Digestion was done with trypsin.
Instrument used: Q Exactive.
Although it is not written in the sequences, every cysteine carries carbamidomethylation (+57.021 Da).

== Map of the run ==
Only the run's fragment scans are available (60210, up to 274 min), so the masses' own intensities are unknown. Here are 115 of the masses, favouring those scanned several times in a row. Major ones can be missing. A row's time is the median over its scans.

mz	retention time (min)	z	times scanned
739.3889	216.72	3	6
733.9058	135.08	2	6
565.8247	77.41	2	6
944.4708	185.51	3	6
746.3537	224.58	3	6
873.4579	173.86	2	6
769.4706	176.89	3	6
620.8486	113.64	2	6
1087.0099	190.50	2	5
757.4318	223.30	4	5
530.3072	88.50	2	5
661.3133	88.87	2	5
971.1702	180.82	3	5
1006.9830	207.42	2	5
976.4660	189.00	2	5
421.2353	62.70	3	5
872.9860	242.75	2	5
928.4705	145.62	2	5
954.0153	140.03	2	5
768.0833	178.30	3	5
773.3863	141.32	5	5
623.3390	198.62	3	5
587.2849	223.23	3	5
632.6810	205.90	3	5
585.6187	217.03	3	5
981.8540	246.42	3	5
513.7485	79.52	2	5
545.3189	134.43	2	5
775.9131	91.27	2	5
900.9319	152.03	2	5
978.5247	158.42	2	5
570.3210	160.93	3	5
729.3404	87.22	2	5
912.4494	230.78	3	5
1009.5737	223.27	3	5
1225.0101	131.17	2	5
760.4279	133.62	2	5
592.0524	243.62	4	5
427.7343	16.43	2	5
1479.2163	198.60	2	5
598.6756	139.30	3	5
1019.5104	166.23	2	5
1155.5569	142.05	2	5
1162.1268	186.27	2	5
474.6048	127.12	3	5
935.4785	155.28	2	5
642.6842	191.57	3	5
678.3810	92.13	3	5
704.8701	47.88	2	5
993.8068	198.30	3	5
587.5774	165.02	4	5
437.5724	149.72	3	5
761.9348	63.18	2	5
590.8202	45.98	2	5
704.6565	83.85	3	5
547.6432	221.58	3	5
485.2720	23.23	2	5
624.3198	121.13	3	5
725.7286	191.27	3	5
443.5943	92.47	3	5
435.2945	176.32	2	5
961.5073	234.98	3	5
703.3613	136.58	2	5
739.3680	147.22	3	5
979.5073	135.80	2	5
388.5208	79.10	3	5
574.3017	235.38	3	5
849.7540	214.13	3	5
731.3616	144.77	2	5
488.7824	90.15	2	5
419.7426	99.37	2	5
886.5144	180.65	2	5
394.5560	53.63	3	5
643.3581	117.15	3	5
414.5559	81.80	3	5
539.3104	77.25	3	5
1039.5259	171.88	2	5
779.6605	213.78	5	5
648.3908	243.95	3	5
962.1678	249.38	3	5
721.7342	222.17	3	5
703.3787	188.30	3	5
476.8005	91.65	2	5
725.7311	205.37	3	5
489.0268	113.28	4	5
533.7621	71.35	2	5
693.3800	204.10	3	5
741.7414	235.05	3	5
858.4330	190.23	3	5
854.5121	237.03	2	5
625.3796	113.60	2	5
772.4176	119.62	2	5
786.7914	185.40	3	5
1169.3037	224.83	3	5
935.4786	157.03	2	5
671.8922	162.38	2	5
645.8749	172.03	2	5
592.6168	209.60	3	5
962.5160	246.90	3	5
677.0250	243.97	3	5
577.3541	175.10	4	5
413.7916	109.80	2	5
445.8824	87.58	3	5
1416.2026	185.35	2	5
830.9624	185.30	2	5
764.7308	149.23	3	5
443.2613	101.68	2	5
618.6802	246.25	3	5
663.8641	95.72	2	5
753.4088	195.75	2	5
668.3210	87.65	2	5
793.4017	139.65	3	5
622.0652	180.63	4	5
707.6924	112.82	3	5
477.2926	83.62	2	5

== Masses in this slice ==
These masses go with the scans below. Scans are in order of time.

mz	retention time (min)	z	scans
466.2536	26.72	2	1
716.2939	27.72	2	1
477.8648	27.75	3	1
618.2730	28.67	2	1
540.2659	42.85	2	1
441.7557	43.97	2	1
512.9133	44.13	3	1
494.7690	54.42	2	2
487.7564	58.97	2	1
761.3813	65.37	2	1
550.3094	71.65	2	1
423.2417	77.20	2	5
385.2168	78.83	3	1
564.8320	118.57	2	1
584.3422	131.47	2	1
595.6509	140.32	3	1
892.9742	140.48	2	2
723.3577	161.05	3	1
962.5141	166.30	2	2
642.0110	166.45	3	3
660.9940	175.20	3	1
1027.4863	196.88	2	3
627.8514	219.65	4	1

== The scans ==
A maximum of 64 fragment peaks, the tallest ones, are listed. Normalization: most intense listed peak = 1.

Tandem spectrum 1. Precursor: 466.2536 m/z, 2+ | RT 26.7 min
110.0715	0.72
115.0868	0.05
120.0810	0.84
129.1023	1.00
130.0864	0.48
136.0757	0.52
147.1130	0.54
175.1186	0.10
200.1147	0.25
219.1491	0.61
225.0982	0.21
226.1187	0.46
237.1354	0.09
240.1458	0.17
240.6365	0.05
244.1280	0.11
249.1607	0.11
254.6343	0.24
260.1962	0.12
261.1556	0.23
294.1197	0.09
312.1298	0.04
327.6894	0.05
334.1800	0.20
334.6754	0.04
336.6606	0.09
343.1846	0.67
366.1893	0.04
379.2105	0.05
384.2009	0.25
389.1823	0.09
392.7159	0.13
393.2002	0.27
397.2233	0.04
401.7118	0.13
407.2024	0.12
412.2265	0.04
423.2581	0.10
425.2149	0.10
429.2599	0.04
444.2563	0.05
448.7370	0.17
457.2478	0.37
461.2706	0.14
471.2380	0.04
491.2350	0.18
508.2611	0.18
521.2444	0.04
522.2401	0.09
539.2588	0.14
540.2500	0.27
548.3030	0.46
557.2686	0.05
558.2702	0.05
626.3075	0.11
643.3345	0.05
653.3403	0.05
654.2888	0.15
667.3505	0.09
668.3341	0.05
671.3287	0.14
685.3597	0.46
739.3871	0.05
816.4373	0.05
Putative peptide: FVHSSINK
Assignment confidence: high, 99%
Other candidates: n/a
Peak annotations:
  147.1130 y1 +K
  261.1556 y2 +N
  461.2706 y4 +SI
  548.3030 y5 +S
  685.3597 y6 +H
  343.1846 y6^2+
  392.7159 y7^2+ +V
  384.2009 b3 +FVH
  471.2380 b4 +S
  558.2702 b5 +S
  393.2002 b7^2+ +IN
  129.1023 y1-18
  130.0864 y1-17
  244.1280 y2-17
  667.3505 y6-18
  668.3341 y6-17
  334.1800 y6-18^2+
  334.6754 y6-17^2+
  366.1893 b3-18
  540.2500 b5-18
  653.3403 b6-18
  219.1491 a2
  457.2478 p-18^2+
  225.0982 HS internal
  237.1354 VH internal
  294.1197 HSS-18 internal
  312.1298 HSS internal
  425.2149 HSSI internal
  110.0715 imm H
  120.0810 imm F

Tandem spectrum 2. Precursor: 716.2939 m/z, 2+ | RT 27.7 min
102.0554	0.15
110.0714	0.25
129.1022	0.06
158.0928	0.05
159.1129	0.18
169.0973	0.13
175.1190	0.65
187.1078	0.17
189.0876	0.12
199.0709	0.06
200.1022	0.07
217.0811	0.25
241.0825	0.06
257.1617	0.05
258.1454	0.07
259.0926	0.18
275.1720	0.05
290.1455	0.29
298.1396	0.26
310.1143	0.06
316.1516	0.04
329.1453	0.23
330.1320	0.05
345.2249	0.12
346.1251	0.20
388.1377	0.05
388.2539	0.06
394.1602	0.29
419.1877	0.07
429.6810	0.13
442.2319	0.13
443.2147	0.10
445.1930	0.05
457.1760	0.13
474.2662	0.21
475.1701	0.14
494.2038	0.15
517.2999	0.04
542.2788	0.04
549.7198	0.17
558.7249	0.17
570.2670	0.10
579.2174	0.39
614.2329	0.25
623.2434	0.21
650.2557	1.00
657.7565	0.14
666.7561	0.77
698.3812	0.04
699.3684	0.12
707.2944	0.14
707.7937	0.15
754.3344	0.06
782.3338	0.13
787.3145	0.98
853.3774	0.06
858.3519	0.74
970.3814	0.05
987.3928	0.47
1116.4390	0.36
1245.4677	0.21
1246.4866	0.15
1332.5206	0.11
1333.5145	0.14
Putative peptide: VSEEEAHACEDR
Assignment confidence: high, 99%
Other candidates: n/a
Peak annotations:
  175.1190 y1 +R
  290.1455 y2 +D
  419.1877 y3 +E
  579.2174 y4 +C
  650.2557 y5 +A
  787.3145 y6 +H
  394.1602 y6^2+
  858.3519 y7 +A
  429.6810 y7^2+
  987.3928 y8 +E
  494.2038 y8^2+
  1116.4390 y9 +E
  558.7249 y9^2+
  1245.4677 y10 +E
  623.2434 y10^2+
  1332.5206 y11 +S
  666.7561 y11^2+
  187.1078 b2 +VS
  316.1516 b3 +E
  445.1930 b4 +E
  782.3338 b7 +EAH
  853.3774 b8 +A
  158.0928 y1-17
  970.3814 y8-17
  549.7198 y9-18^2+
  614.2329 y10-18^2+
  657.7565 y11-18^2+
  169.0973 b2-18
  298.1396 b3-18
  159.1129 a2
  754.3344 a7
  707.2944 p-18^2+
  189.0876 SE-28 internal
  199.0709 SE-18 internal
  217.0811 SE internal
  241.0825 EE-18 internal
  259.0926 EE internal
  330.1320 EEA internal
  346.1251 SEE internal
  388.1377 EEE internal
  475.1701 SEEE internal
  102.0554 imm E
  110.0714 imm H
  707.7937 p-18^2+ isotope
  1333.5145 y11 isotope

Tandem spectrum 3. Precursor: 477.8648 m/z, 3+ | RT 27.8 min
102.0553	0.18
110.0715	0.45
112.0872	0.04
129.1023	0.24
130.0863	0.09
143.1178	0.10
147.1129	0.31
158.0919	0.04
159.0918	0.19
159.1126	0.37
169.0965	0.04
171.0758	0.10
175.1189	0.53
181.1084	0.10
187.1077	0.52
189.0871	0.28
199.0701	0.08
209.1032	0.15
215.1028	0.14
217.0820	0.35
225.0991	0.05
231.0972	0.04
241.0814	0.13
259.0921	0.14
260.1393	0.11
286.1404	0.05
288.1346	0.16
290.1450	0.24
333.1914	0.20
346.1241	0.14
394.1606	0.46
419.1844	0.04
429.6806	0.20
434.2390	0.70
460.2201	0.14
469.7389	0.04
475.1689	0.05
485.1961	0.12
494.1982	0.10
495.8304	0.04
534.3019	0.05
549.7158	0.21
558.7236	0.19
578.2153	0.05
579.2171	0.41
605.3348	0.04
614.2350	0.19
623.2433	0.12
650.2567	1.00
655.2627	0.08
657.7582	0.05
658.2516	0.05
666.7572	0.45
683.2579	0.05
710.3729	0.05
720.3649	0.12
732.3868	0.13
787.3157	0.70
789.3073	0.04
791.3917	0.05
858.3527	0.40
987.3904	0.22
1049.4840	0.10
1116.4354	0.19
The same neutral mass as scan 2, at another charge and at about the same time. Recurring here: scan 2's y7, y7^2+, y8, y8^2+, y9, y9^2+, y10^2+ and y11^2+.
Putative peptide: VSEEEAHACEDR
Assignment confidence: high, 99%
Other candidates: n/a
Peak annotations:
  175.1189 y1 +R
  290.1450 y2 +D
  419.1844 y3 +E
  579.2171 y4 +C
  650.2567 y5 +A
  787.3157 y6 +H
  394.1606 y6^2+
  858.3527 y7 +A
  429.6806 y7^2+
  987.3904 y8 +E
  494.1982 y8^2+
  1116.4354 y9 +E
  558.7236 y9^2+
  623.2433 y10^2+ +E
  666.7572 y11^2+ +S
  187.1077 b2 +VS
  158.0919 y1-17
  485.1961 y8-18^2+
  549.7158 y9-18^2+
  614.2350 y10-18^2+
  657.7582 y11-18^2+
  658.2516 y11-17^2+
  169.0965 b2-18
  159.1126 a2
  181.1084 AH-28 internal
  189.0871 SE-28 internal
  199.0701 SE-18 internal
  209.1032 AH internal
  217.0820 SE internal
  231.0972 EE-28 internal
  241.0814 EE-18 internal
  259.0921 EE internal
  346.1241 SEE internal
  475.1689 SEEE internal
  102.0553 imm E
  110.0715 imm H
  112.0872 imm R-17

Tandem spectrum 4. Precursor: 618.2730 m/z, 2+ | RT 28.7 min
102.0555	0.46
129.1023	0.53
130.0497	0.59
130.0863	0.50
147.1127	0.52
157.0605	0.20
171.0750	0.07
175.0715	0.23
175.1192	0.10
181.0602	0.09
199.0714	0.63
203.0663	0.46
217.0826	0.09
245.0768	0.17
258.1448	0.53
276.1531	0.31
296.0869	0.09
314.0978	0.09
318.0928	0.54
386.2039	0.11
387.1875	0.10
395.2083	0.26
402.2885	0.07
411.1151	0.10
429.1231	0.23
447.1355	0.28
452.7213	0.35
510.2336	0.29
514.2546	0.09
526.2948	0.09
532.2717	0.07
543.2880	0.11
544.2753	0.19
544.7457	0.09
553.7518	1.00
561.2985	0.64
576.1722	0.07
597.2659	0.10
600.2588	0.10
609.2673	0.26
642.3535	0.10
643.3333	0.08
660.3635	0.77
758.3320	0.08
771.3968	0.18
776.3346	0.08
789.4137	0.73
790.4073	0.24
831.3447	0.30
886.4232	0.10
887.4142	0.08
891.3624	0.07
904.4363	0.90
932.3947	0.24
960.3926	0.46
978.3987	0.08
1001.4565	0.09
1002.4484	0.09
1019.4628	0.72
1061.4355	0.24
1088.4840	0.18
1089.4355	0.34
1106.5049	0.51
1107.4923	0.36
Putative peptide: [Acetyl]-SSDDEVREEK
Assignment confidence: high, 99%
Other candidates: n/a
Peak annotations:
  147.1127 y1 +K
  276.1531 y2 +E
  561.2985 y4 +RE
  660.3635 y5 +V
  789.4137 y6 +E
  395.2083 y6^2+
  904.4363 y7 +D
  452.7213 y7^2+
  1019.4628 y8 +D
  510.2336 y8^2+
  1106.5049 y9 +S
  553.7518 y9^2+
  130.0497 b1 +[Acetyl]-S
  217.0826 b2 +S
  447.1355 b4 +DD
  576.1722 b5 +E
  831.3447 b7 +VR
  960.3926 b8 +E
  1089.4355 b9 +E
  129.1023 y1-18
  130.0863 y1-17
  258.1448 y2-18
  387.1875 y3-18
  543.2880 y4-18
  544.2753 y4-17
  642.3535 y5-18
  643.3333 y5-17
  771.3968 y6-18
  386.2039 y6-18^2+
  886.4232 y7-18
  887.4142 y7-17
  1001.4565 y8-18
  1002.4484 y8-17
  1088.4840 y9-18
  544.7457 y9-18^2+
  199.0714 b2-18
  314.0978 b3-18
  429.1231 b4-18
  102.0555 a1
  932.3947 a8
  1061.4355 a9
  609.2673 p-18^2+
  175.0715 SD-28 internal
  203.0663 SD internal
  245.0768 DE internal
  318.0928 SDD internal

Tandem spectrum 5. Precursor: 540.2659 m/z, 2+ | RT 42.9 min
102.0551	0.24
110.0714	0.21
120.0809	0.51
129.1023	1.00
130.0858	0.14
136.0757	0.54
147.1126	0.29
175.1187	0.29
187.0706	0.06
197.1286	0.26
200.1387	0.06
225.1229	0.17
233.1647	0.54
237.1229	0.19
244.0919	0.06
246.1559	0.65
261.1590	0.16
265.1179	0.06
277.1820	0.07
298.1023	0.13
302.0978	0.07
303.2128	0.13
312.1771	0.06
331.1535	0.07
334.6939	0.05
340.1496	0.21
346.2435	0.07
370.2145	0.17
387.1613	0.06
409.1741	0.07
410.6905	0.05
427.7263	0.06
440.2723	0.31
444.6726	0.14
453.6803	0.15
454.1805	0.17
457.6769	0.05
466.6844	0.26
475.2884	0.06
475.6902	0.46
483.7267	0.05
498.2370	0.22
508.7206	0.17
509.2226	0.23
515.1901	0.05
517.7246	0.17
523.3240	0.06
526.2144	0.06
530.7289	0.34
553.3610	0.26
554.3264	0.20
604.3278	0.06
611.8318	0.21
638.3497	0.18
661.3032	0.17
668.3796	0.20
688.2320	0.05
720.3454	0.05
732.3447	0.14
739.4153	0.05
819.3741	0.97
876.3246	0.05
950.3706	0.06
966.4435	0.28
Putative peptide: IFSAYHDAR
Assignment confidence: high, 99%
Other candidates: n/a
Peak annotations:
  175.1187 y1 +R
  246.1559 y2 +A
  498.2370 y4 +HD
  661.3032 y5 +Y
  331.1535 y5^2+
  732.3447 y6 +A
  819.3741 y7 +S
  966.4435 y8 +F
  483.7267 y8^2+
  261.1590 b2 +IF
  233.1647 a2
  110.0714 imm H
  120.0809 imm F
  136.0757 imm Y

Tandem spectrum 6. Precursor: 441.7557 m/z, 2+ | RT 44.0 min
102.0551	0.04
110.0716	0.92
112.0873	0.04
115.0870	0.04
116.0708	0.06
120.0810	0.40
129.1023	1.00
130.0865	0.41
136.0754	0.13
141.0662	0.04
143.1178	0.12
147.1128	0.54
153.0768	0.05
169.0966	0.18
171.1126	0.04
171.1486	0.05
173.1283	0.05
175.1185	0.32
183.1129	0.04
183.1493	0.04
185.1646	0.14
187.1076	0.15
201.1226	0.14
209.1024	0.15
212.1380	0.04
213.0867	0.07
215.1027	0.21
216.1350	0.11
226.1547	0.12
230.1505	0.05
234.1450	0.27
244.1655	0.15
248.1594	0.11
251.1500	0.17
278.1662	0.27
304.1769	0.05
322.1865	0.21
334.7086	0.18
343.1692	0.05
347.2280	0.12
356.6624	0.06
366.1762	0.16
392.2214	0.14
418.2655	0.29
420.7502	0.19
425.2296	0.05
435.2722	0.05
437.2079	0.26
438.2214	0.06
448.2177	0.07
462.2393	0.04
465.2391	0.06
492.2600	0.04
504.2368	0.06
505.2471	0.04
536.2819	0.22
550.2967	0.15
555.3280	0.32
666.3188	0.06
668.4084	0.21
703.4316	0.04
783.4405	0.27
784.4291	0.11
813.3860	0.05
Putative peptide: LHDVALSK
Assignment confidence: high, 99%
Other candidates: n/a
Peak annotations:
  147.1128 y1 +K
  234.1450 y2 +S
  347.2280 y3 +L
  418.2655 y4 +A
  251.1500 b2 +LH
  366.1762 b3 +D
  536.2819 b5 +VA
  129.1023 y1-18
  130.0865 y1-17
  216.1350 y2-18
  201.1226 y4-17^2+
  110.0716 imm H

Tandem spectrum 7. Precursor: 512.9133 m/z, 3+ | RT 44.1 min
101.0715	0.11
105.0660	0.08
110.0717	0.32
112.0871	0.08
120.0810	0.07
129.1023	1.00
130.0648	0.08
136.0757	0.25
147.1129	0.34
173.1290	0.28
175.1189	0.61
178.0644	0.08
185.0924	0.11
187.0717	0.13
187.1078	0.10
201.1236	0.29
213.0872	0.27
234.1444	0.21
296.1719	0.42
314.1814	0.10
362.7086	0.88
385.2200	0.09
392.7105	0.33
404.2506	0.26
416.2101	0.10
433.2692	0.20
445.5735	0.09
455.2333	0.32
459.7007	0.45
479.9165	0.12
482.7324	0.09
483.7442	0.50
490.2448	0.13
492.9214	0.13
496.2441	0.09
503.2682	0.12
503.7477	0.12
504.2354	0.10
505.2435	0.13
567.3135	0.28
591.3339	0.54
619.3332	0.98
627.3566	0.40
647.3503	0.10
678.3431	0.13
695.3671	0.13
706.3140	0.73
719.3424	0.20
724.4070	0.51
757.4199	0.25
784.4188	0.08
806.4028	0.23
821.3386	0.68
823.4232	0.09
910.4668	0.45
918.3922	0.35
Putative peptide: VERPHPDSEWER
Assignment confidence: high, 99%
Other candidates: n/a
Peak annotations:
  175.1189 y1 +R
  490.2448 y3 +WE
  706.3140 y5 +SE
  821.3386 y6 +D
  918.3922 y7 +P
  459.7007 y7^2+
  719.3424 y11^2+
  385.2200 b3 +VER
  619.3332 b5 +PH
  416.2101 b7^2+ +PD
  201.1236 a2
  591.3339 a5
  110.0717 imm H
  112.0871 imm R-17

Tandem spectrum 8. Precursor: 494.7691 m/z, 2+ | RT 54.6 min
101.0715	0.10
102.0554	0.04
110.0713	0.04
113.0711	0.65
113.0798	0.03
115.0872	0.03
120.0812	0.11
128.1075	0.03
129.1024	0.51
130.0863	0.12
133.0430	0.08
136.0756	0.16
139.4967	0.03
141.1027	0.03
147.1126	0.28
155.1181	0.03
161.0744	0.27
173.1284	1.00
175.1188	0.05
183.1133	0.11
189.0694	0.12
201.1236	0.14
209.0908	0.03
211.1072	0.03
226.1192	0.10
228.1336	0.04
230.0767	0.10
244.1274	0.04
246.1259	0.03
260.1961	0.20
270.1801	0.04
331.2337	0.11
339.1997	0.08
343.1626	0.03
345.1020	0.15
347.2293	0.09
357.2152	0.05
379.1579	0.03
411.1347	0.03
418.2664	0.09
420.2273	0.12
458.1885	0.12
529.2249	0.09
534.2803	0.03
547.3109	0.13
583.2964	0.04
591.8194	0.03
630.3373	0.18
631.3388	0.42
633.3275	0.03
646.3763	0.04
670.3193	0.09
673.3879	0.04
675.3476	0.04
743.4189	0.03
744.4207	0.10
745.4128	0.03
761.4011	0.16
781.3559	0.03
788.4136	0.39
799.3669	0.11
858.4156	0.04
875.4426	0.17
Putative peptide: LNDVEASLK
Assignment confidence: high, 99%
Other candidates: n/a
Peak annotations:
  147.1126 y1 +K
  260.1961 y2 +L
  347.2293 y3 +S
  418.2664 y4 +A
  547.3109 y5 +E
  646.3763 y6 +V
  761.4011 y7 +D
  875.4426 y8 +N
  228.1336 b2 +LN
  343.1626 b3 +D
  129.1024 y1-18
  130.0863 y1-17
  201.1236 y4-17^2+
  858.4156 y8-17
  211.1072 b2-17
  458.1885 NDVE internal
  102.0554 imm E

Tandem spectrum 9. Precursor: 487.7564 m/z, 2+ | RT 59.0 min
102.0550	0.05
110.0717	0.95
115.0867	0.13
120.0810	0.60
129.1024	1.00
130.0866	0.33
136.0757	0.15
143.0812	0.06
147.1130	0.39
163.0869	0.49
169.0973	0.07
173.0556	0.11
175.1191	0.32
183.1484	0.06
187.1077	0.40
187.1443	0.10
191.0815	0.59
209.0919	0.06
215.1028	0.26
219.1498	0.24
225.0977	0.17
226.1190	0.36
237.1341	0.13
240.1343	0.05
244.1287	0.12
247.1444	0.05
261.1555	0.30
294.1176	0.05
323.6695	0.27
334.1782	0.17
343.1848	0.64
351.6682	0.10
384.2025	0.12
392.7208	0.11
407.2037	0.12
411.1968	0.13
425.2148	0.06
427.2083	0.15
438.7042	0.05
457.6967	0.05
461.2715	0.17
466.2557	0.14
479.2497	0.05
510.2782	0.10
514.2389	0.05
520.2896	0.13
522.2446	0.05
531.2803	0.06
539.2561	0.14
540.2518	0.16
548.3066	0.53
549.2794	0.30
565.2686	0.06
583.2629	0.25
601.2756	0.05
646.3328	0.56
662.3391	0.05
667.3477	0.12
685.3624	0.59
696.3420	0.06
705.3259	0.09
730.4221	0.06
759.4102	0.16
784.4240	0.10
Relative to scan 1, this peptide measures about 43.01 Da heavier. The peaks in common include that scan's y1, y2, y4, y5, y6, y6^2+ and y7^2+. Shifted by that mass: that scan's b3 to 427.2083, b4 to 514.2389, b5 to 601.2756.
Putative peptide: [Carbamyl]-FVHSSINK
Assignment confidence: fairly high, 90%
Other candidates: n/a
Peak annotations:
  147.1130 y1 +K
  261.1555 y2 +N
  461.2715 y4 +SI
  548.3066 y5 +S
  685.3624 y6 +H
  343.1848 y6^2+
  784.4240 y7 +V
  392.7208 y7^2+
  191.0815 b1 +[Carbamyl]-F
  427.2083 b3 +VH
  514.2389 b4 +S
  601.2756 b5 +S
  129.1024 y1-18
  130.0866 y1-17
  244.1287 y2-17
  531.2803 y5-17
  667.3477 y6-18
  334.1782 y6-18^2+
  384.2025 y7-17^2+
  583.2629 b5-18
  696.3420 b6-18
  163.0869 a1
  225.0977 HS internal
  237.1341 VH internal
  411.1968 VHSS internal
  425.2148 HSSI internal
  110.0717 imm H
  120.0810 imm F

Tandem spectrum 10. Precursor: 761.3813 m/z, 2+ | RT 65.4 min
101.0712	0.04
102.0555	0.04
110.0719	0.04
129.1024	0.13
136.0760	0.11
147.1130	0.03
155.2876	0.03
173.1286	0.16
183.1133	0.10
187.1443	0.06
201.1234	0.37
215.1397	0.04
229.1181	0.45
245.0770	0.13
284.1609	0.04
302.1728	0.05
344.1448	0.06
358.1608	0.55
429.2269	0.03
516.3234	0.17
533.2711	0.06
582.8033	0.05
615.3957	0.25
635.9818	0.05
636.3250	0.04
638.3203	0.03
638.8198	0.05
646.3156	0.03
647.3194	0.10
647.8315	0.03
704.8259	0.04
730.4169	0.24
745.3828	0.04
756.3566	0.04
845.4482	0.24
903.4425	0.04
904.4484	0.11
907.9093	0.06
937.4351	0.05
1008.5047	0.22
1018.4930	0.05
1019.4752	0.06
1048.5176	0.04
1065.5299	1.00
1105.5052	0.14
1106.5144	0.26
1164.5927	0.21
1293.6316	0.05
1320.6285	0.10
Putative peptide: LDEVGYDDVGGVRK
Assignment confidence: high, 99%
Other candidates: n/a
Peak annotations:
  147.1130 y1 +K
  516.3234 y5
  615.3957 y6 +V
  730.4169 y7 +D
  845.4482 y8 +D
  1008.5047 y9 +Y
  1065.5299 y10 +G
  533.2711 y10^2+
  1164.5927 y11 +V
  582.8033 y11^2+
  1293.6316 y12 +E
  647.3194 y12^2+
  704.8259 y13^2+ +D
  229.1181 b2 +LD
  358.1608 b3 +E
  129.1024 y1-18
  1048.5176 y10-17
  638.3203 y12-18^2+
  638.8198 y12-17^2+
  201.1234 a2
  245.0770 DE internal
  344.1448 DEV internal
  102.0555 imm E
  136.0760 imm Y

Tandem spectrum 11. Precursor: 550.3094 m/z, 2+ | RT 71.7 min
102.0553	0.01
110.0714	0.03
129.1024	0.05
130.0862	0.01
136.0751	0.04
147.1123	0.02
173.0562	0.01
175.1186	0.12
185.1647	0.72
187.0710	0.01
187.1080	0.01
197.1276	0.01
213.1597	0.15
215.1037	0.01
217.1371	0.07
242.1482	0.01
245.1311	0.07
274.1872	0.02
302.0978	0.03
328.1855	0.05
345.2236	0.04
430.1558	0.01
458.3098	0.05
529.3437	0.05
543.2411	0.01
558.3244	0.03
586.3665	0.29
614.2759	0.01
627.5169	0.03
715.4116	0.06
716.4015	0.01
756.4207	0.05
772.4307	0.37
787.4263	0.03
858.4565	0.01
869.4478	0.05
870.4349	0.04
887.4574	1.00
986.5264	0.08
Putative peptide: LVDGEGALAVR
Assignment confidence: high, 99%
Other candidates: n/a
Peak annotations:
  175.1186 y1 +R
  274.1872 y2 +V
  345.2236 y3 +A
  458.3098 y4 +L
  529.3437 y5 +A
  586.3665 y6 +G
  715.4116 y7 +E
  772.4307 y8 +G
  887.4574 y9 +D
  986.5264 y10 +V
  213.1597 b2 +LV
  328.1855 b3 +D
  869.4478 y9-18
  870.4349 y9-17
  185.1647 a2
  173.0562 DG internal
  187.0710 GE internal
  187.1080 VD-28 internal
  215.1037 VD internal
  242.1482 GAL internal
  302.0978 DGE internal
  102.0553 imm E

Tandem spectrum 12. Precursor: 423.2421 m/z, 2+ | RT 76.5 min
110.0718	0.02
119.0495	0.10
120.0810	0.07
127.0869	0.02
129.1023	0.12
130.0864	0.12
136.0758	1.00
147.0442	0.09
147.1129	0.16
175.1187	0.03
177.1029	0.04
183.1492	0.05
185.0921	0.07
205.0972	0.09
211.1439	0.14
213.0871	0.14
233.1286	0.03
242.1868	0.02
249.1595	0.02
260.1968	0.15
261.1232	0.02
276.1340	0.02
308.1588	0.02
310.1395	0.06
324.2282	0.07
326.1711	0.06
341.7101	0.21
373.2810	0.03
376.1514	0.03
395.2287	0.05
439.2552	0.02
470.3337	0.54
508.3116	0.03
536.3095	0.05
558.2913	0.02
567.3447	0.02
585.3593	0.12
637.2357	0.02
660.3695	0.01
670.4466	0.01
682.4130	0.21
Putative peptide: YPDPIIK
Assignment confidence: low, 50%
Other candidates: YPDPLIK - low, 50%
Peak annotations (first sequence):
  147.1129 y1 +K
  260.1968 y2 +I
  373.2810 y3 +I
  470.3337 y4 +P
  585.3593 y5 +D
  682.4130 y6 +P
  341.7101 y6^2+
  261.1232 b2 +YP
  376.1514 b3 +D
  129.1023 y1-18
  130.0864 y1-17
  242.1868 y2-18
  567.3447 y5-18
  233.1286 a2
  183.1492 PI-28 internal
  185.0921 PD-28 internal
  211.1439 PI internal
  213.0871 PD internal
  310.1395 PDP internal
  324.2282 PII internal
  326.1711 DPI internal
  439.2552 DPII internal
  536.3095 PDPII internal
  136.0758 imm Y

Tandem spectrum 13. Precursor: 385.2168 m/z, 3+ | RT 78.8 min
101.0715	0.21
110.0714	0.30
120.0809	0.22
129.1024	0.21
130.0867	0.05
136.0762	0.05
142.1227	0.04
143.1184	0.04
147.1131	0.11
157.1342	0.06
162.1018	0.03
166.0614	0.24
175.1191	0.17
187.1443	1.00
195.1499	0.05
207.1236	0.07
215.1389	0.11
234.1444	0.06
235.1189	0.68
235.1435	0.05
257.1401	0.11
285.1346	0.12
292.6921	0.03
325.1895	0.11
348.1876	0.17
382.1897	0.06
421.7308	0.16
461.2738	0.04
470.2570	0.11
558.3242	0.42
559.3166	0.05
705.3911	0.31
Putative peptide: TLPHFPINSK
Assignment confidence: high, 99%
Other candidates: n/a
Peak annotations:
  147.1131 y1 +K
  234.1444 y2 +S
  348.1876 y3 +N
  461.2738 y4 +I
  558.3242 y5 +P
  705.3911 y6 +F
  421.7308 y7^2+ +H
  470.2570 y8^2+ +P
  215.1389 b2 +TL
  129.1024 y1-18
  130.0867 y1-17
  187.1443 a2
  207.1236 PH-28 internal
  235.1189 PH internal
  257.1401 HF-28 internal
  285.1346 HF internal
  325.1895 PIN internal
  382.1897 PHF internal
  110.0714 imm H
  120.0809 imm F

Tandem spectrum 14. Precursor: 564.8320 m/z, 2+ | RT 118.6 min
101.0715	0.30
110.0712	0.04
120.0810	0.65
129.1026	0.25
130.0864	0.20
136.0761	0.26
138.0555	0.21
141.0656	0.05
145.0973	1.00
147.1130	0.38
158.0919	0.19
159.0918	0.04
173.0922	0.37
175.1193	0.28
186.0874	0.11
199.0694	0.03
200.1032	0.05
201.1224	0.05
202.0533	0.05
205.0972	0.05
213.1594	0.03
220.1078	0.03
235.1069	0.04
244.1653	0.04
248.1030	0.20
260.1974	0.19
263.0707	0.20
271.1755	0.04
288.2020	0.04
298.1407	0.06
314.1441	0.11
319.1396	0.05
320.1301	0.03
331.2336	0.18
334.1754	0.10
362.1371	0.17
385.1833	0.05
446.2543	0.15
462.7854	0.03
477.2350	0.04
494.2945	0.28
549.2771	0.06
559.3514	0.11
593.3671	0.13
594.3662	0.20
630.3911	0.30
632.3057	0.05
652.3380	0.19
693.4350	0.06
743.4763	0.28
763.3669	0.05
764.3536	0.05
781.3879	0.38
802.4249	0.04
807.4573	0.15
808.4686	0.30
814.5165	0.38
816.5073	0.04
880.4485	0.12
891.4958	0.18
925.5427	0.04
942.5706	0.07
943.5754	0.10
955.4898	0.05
Putative peptide: NAQALASALLR via the M+1 peak
Assignment confidence: high, 99%
Other candidates: n/a
Peak annotations:
  175.1193 y1 +R
  288.2020 y2 +L
  559.3514 y5 +SAL
  630.3911 y6 +A
  743.4763 y7 +L
  814.5165 y8 +A
  942.5706 y9 +Q
  186.0874 b2 +NA
  314.1441 b3 +Q
  385.1833 b4 +A
  271.1755 y2-17
  925.5427 y9-17
  462.7854 y9-18^2+
  158.0919 a2
  101.0715 imm Q
  943.5754 y9 isotope

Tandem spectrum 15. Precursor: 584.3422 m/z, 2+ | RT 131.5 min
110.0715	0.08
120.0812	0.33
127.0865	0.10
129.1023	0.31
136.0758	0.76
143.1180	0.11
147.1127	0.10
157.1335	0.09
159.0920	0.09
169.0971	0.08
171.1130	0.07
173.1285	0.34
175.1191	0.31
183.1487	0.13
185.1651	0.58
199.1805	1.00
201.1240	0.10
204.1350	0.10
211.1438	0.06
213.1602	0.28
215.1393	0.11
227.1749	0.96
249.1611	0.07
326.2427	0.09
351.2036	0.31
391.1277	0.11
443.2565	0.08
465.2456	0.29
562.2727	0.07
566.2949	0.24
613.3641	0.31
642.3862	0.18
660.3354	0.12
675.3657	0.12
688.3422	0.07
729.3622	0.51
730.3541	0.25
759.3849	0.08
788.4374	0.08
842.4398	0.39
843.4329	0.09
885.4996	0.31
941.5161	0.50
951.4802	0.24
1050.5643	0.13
Putative peptide: ILVLYTNFGK
Assignment confidence: high, 99%
Other candidates: n/a
Peak annotations:
  147.1127 y1 +K
  204.1350 y2 +G
  351.2036 y3 +F
  465.2456 y4 +N
  566.2949 y5 +T
  729.3622 y6 +Y
  842.4398 y7 +L
  941.5161 y8 +V
  227.1749 b2 +IL
  326.2427 b3 +V
  129.1023 y1-18
  199.1805 a2
  185.1651 LV-28 internal
  213.1602 LV internal
  120.0812 imm F
  136.0758 imm Y

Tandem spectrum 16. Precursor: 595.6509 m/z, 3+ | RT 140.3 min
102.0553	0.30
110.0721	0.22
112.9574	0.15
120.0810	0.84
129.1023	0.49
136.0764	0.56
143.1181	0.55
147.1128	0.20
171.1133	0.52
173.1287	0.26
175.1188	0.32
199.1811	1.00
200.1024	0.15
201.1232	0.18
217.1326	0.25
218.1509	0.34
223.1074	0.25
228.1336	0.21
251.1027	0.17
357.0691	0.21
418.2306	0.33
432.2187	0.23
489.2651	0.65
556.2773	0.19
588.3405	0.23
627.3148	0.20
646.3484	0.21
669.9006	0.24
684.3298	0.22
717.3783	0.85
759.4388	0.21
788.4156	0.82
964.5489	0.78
Putative peptide: VAGAAADAGLSLAEVAAEAK
Assignment confidence: high, 99%
Other candidates: n/a
Peak annotations:
  147.1128 y1 +K
  218.1509 y2 +A
  418.2306 y4 +AE
  489.2651 y5 +A
  588.3405 y6 +V
  717.3783 y7 +E
  788.4156 y8 +A
  171.1133 b2 +VA
  228.1336 b3 +G
  556.2773 b7
  627.3148 b8 +A
  684.3298 b9 +G
  129.1023 y1-18
  201.1232 y2-17
  143.1181 a2
  200.1024 AGA internal
  102.0553 imm E

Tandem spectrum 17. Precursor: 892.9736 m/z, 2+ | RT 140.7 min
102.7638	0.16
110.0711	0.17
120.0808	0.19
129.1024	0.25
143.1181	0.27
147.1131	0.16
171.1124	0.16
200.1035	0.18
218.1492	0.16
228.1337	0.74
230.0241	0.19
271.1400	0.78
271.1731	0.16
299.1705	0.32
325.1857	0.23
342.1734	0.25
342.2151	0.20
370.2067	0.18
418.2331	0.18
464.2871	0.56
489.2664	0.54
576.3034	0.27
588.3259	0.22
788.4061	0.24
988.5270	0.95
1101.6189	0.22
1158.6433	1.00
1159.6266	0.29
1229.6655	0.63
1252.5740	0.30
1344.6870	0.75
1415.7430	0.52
Same neutral mass as scan 16, at another charge and at about the same time. Recurring here: scan 16's b2, b3, y1, y2, y4, y5, y6 and y8.
Putative peptide: VAGAAADAGLSLAEVAAEAK
Assignment confidence: high, 99%
Other candidates: n/a
Peak annotations:
  147.1131 y1 +K
  218.1492 y2 +A
  418.2331 y4 +AE
  489.2664 y5 +A
  588.3259 y6 +V
  788.4061 y8 +AE
  988.5270 y10 +SL
  1101.6189 y11 +L
  1158.6433 y12 +G
  1229.6655 y13 +A
  1344.6870 y14 +D
  1415.7430 y15 +A
  171.1124 b2 +VA
  228.1337 b3 +G
  299.1705 b4 +A
  370.2067 b5 +A
  129.1024 y1-18
  143.1181 a2
  271.1731 a4
  342.2151 a5
  200.1035 AGA internal
  271.1400 AGAA internal

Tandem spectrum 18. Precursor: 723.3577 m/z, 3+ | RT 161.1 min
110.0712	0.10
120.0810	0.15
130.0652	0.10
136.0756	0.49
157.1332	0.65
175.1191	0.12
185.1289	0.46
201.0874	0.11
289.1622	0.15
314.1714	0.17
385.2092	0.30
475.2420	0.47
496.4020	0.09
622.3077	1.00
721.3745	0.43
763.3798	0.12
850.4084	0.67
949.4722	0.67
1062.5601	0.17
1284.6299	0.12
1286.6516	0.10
Putative peptide: ALEVTHYLGGENYVFWGGR
Assignment confidence: fairly high, 90%
Other candidates: n/a
Peak annotations:
  175.1191 y1 +R
  289.1622 y3 +GG
  475.2420 y4 +W
  622.3077 y5 +F
  721.3745 y6 +V
  185.1289 b2 +AL
  314.1714 b3 +E
  1284.6299 b12
  157.1332 a2
  110.0712 imm H
  120.0810 imm F
  136.0756 imm Y

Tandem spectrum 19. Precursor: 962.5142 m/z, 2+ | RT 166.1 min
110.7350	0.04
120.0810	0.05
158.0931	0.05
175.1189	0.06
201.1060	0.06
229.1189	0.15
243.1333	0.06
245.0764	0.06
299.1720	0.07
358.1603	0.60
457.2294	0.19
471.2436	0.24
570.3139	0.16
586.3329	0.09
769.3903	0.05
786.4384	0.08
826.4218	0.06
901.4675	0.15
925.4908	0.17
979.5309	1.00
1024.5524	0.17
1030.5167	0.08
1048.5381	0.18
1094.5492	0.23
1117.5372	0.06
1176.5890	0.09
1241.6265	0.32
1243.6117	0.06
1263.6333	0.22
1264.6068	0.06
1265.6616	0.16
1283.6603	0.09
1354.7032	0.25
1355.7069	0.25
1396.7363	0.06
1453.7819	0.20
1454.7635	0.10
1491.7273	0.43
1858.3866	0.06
Putative peptide: LDEIVIFDPLSHEQLR
Assignment confidence: high, 99%
Other candidates: n/a
Peak annotations:
  175.1189 y1 +R
  769.3903 y6
  979.5309 y8 +PL
  1094.5492 y9 +D
  1241.6265 y10 +F
  1354.7032 y11 +I
  1453.7819 y12 +V
  229.1189 b2 +LD
  358.1603 b3 +E
  471.2436 b4 +I
  570.3139 b5 +V
  158.0931 y1-17
  243.1333 EI internal
  245.0764 DE internal
  457.2294 DEIV internal
  120.0810 imm F
  1355.7069 y11 isotope

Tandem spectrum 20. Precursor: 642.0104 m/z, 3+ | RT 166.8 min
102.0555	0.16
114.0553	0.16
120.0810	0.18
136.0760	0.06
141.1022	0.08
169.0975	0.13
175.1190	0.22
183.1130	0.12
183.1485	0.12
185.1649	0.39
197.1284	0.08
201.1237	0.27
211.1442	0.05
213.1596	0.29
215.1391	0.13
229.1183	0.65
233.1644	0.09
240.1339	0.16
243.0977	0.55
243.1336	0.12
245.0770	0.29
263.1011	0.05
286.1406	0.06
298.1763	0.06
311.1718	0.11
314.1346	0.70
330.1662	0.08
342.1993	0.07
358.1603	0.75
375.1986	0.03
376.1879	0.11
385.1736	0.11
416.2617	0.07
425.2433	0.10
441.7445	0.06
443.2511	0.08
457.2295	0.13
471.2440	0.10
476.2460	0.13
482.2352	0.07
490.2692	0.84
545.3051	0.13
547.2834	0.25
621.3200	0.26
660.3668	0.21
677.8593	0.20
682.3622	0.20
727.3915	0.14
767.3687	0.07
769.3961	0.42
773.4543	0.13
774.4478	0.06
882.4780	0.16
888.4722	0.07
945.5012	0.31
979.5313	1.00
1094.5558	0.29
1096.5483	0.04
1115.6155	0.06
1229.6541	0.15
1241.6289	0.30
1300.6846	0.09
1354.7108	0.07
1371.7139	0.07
Same neutral mass as scan 19, at another charge. Recurring here: that scan's b3, b4, y1, y6, y8, y9, y10 and y11.
Putative peptide: LDEIVIFDPLSHEQLR
Assignment confidence: high, 99%
Other candidates: n/a
Peak annotations:
  175.1190 y1 +R
  416.2617 y3 +QL
  545.3051 y4 +E
  682.3622 y5 +H
  769.3961 y6 +S
  882.4780 y7 +L
  441.7445 y7^2+
  979.5313 y8 +P
  490.2692 y8^2+
  1094.5558 y9 +D
  1241.6289 y10 +F
  621.3200 y10^2+
  1354.7108 y11 +I
  677.8593 y11^2+
  727.3915 y12^2+ +V
  229.1183 b2 +LD
  358.1603 b3 +E
  471.2440 b4 +I
  945.5012 b8
  201.1237 a2
  330.1662 a3
  443.2511 a4
  183.1485 PL-28 internal
  185.1649 IV-28 internal
  211.1442 PL internal
  213.1596 IV internal
  215.1391 EI-28 internal
  243.1336 EI internal
  245.0770 DE internal
  263.1011 FD internal
  298.1763 PLS internal
  342.1993 EIV internal
  376.1879 IFD internal
  457.2295 DEIV internal
  102.0555 imm E
  120.0810 imm F

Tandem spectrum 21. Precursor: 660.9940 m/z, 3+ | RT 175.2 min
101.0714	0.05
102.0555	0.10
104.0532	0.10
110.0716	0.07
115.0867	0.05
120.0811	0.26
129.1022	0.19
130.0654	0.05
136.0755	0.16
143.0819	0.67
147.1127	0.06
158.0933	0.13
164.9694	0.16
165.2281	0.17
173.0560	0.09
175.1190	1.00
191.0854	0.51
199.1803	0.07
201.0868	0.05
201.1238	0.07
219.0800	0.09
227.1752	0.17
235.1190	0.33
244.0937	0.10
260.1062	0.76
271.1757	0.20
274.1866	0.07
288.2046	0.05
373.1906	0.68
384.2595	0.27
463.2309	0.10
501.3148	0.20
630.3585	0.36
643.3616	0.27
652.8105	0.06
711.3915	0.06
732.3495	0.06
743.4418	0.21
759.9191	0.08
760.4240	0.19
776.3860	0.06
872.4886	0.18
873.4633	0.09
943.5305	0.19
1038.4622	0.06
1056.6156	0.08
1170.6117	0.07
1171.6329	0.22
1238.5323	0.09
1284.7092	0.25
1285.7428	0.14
Putative peptide: SMEDPHLDLAELENIVR
Assignment confidence: high, 99%
Other candidates: n/a
Peak annotations:
  175.1190 y1 +R
  274.1866 y2 +V
  501.3148 y4 +NI
  630.3585 y5 +E
  743.4418 y6 +L
  872.4886 y7 +E
  943.5305 y8 +A
  1056.6156 y9 +L
  1171.6329 y10 +D
  1284.7092 y11 +L
  711.3915 y12^2+ +H
  759.9191 y13^2+ +P
  219.0800 b2 +SM
  1038.4622 b9
  1238.5323 b11 +AE
  158.0933 y1-17
  191.0854 a2
  201.0868 AE internal
  235.1190 PH internal
  244.0937 EN internal
  463.2309 DPHL internal
  102.0555 imm E
  104.0532 imm M
  110.0716 imm H

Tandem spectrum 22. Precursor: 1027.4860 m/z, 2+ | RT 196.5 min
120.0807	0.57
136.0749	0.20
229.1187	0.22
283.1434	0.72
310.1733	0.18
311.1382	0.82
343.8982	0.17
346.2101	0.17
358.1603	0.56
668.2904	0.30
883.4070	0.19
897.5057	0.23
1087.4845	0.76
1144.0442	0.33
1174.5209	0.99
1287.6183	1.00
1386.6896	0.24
Putative peptide: YFVEEVISGFDETDLYK
Assignment confidence: fairly high, 90%
Other candidates: n/a
Peak annotations:
  310.1733 y2 +YK
  883.4070 y7
  1087.4845 y9 +GF
  1174.5209 y10 +S
  1287.6183 y11 +I
  1386.6896 y12 +V
  311.1382 b2 +YF
  668.2904 b5 +VEE
  283.1434 a2
  229.1187 VE internal
  358.1603 VEE internal
  120.0807 imm F
  136.0749 imm Y

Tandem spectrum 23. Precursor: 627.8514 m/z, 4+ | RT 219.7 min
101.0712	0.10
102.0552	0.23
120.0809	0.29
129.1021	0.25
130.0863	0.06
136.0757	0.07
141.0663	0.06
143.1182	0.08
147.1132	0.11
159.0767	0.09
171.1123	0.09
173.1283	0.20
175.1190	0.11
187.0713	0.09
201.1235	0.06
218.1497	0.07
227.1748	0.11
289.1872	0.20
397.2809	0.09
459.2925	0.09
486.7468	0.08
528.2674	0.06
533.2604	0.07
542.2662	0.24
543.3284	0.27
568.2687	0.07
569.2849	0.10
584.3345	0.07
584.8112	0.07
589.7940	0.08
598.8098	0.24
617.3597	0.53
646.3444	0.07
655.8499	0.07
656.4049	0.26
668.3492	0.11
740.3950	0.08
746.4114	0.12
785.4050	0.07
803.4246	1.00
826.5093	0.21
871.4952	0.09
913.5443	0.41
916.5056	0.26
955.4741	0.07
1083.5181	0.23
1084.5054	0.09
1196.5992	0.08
Putative peptide: LGHNFVGTEQILLGLIGEGTGIAAK
Assignment confidence: high, 99%
Other candidates: n/a
Peak annotations:
  147.1132 y1 +K
  218.1497 y2 +A
  289.1872 y3 +A
  459.2925 y5 +GI
  617.3597 y7 +GT
  746.4114 y8 +E
  803.4246 y9 +G
  916.5056 y10 +I
  171.1123 b2 +LG
  569.2849 b5 +HNF
  668.3492 b6 +V
  955.4741 b9 +GTE
  1083.5181 b10 +Q
  542.2662 b10^2+
  1196.5992 b11 +I
  598.8098 b11^2+
  740.3950 b14^2+ +LLG
  129.1021 y1-18
  130.0863 y1-17
  201.1235 y2-17
  785.4050 y9-18
  533.2604 b10-18^2+
  589.7940 b11-18^2+
  646.3444 b12-18^2+
  143.1182 a2
  141.0663 GT-18 internal
  159.0767 GT internal
  187.0713 GE internal
  227.1748 IL internal
  397.2809 ILLG internal
  101.0712 imm Q
  102.0552 imm E
  120.0809 imm F

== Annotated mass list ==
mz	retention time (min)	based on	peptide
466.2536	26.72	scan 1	FVHSSINK
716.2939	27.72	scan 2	VSEEEAHACEDR
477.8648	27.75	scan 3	VSEEEAHACEDR
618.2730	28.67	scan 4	[Acetyl]-SSDDEVREEK
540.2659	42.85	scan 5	IFSAYHDAR
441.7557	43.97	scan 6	LHDVALSK
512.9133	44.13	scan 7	VERPHPDSEWER
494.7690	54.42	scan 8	LNDVEASLK
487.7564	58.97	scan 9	[Carbamyl]-FVHSSINK
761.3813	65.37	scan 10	LDEVGYDDVGGVRK
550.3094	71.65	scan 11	LVDGEGALAVR
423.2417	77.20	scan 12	YPDPIIK (I or L uncertain)
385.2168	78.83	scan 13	TLPHFPINSK
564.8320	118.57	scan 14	NAQALASALLR via the M+1 peak
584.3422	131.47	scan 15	ILVLYTNFGK
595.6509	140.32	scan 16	VAGAAADAGLSLAEVAAEAK
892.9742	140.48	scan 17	VAGAAADAGLSLAEVAAEAK
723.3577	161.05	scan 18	ALEVTHYLGGENYVFWGGR
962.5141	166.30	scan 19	LDEIVIFDPLSHEQLR
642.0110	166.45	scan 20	LDEIVIFDPLSHEQLR
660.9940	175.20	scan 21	SMEDPHLDLAELENIVR
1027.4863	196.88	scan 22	YFVEEVISGFDETDLYK
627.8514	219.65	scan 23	LGHNFVGTEQILLGLIGEGTGIAAK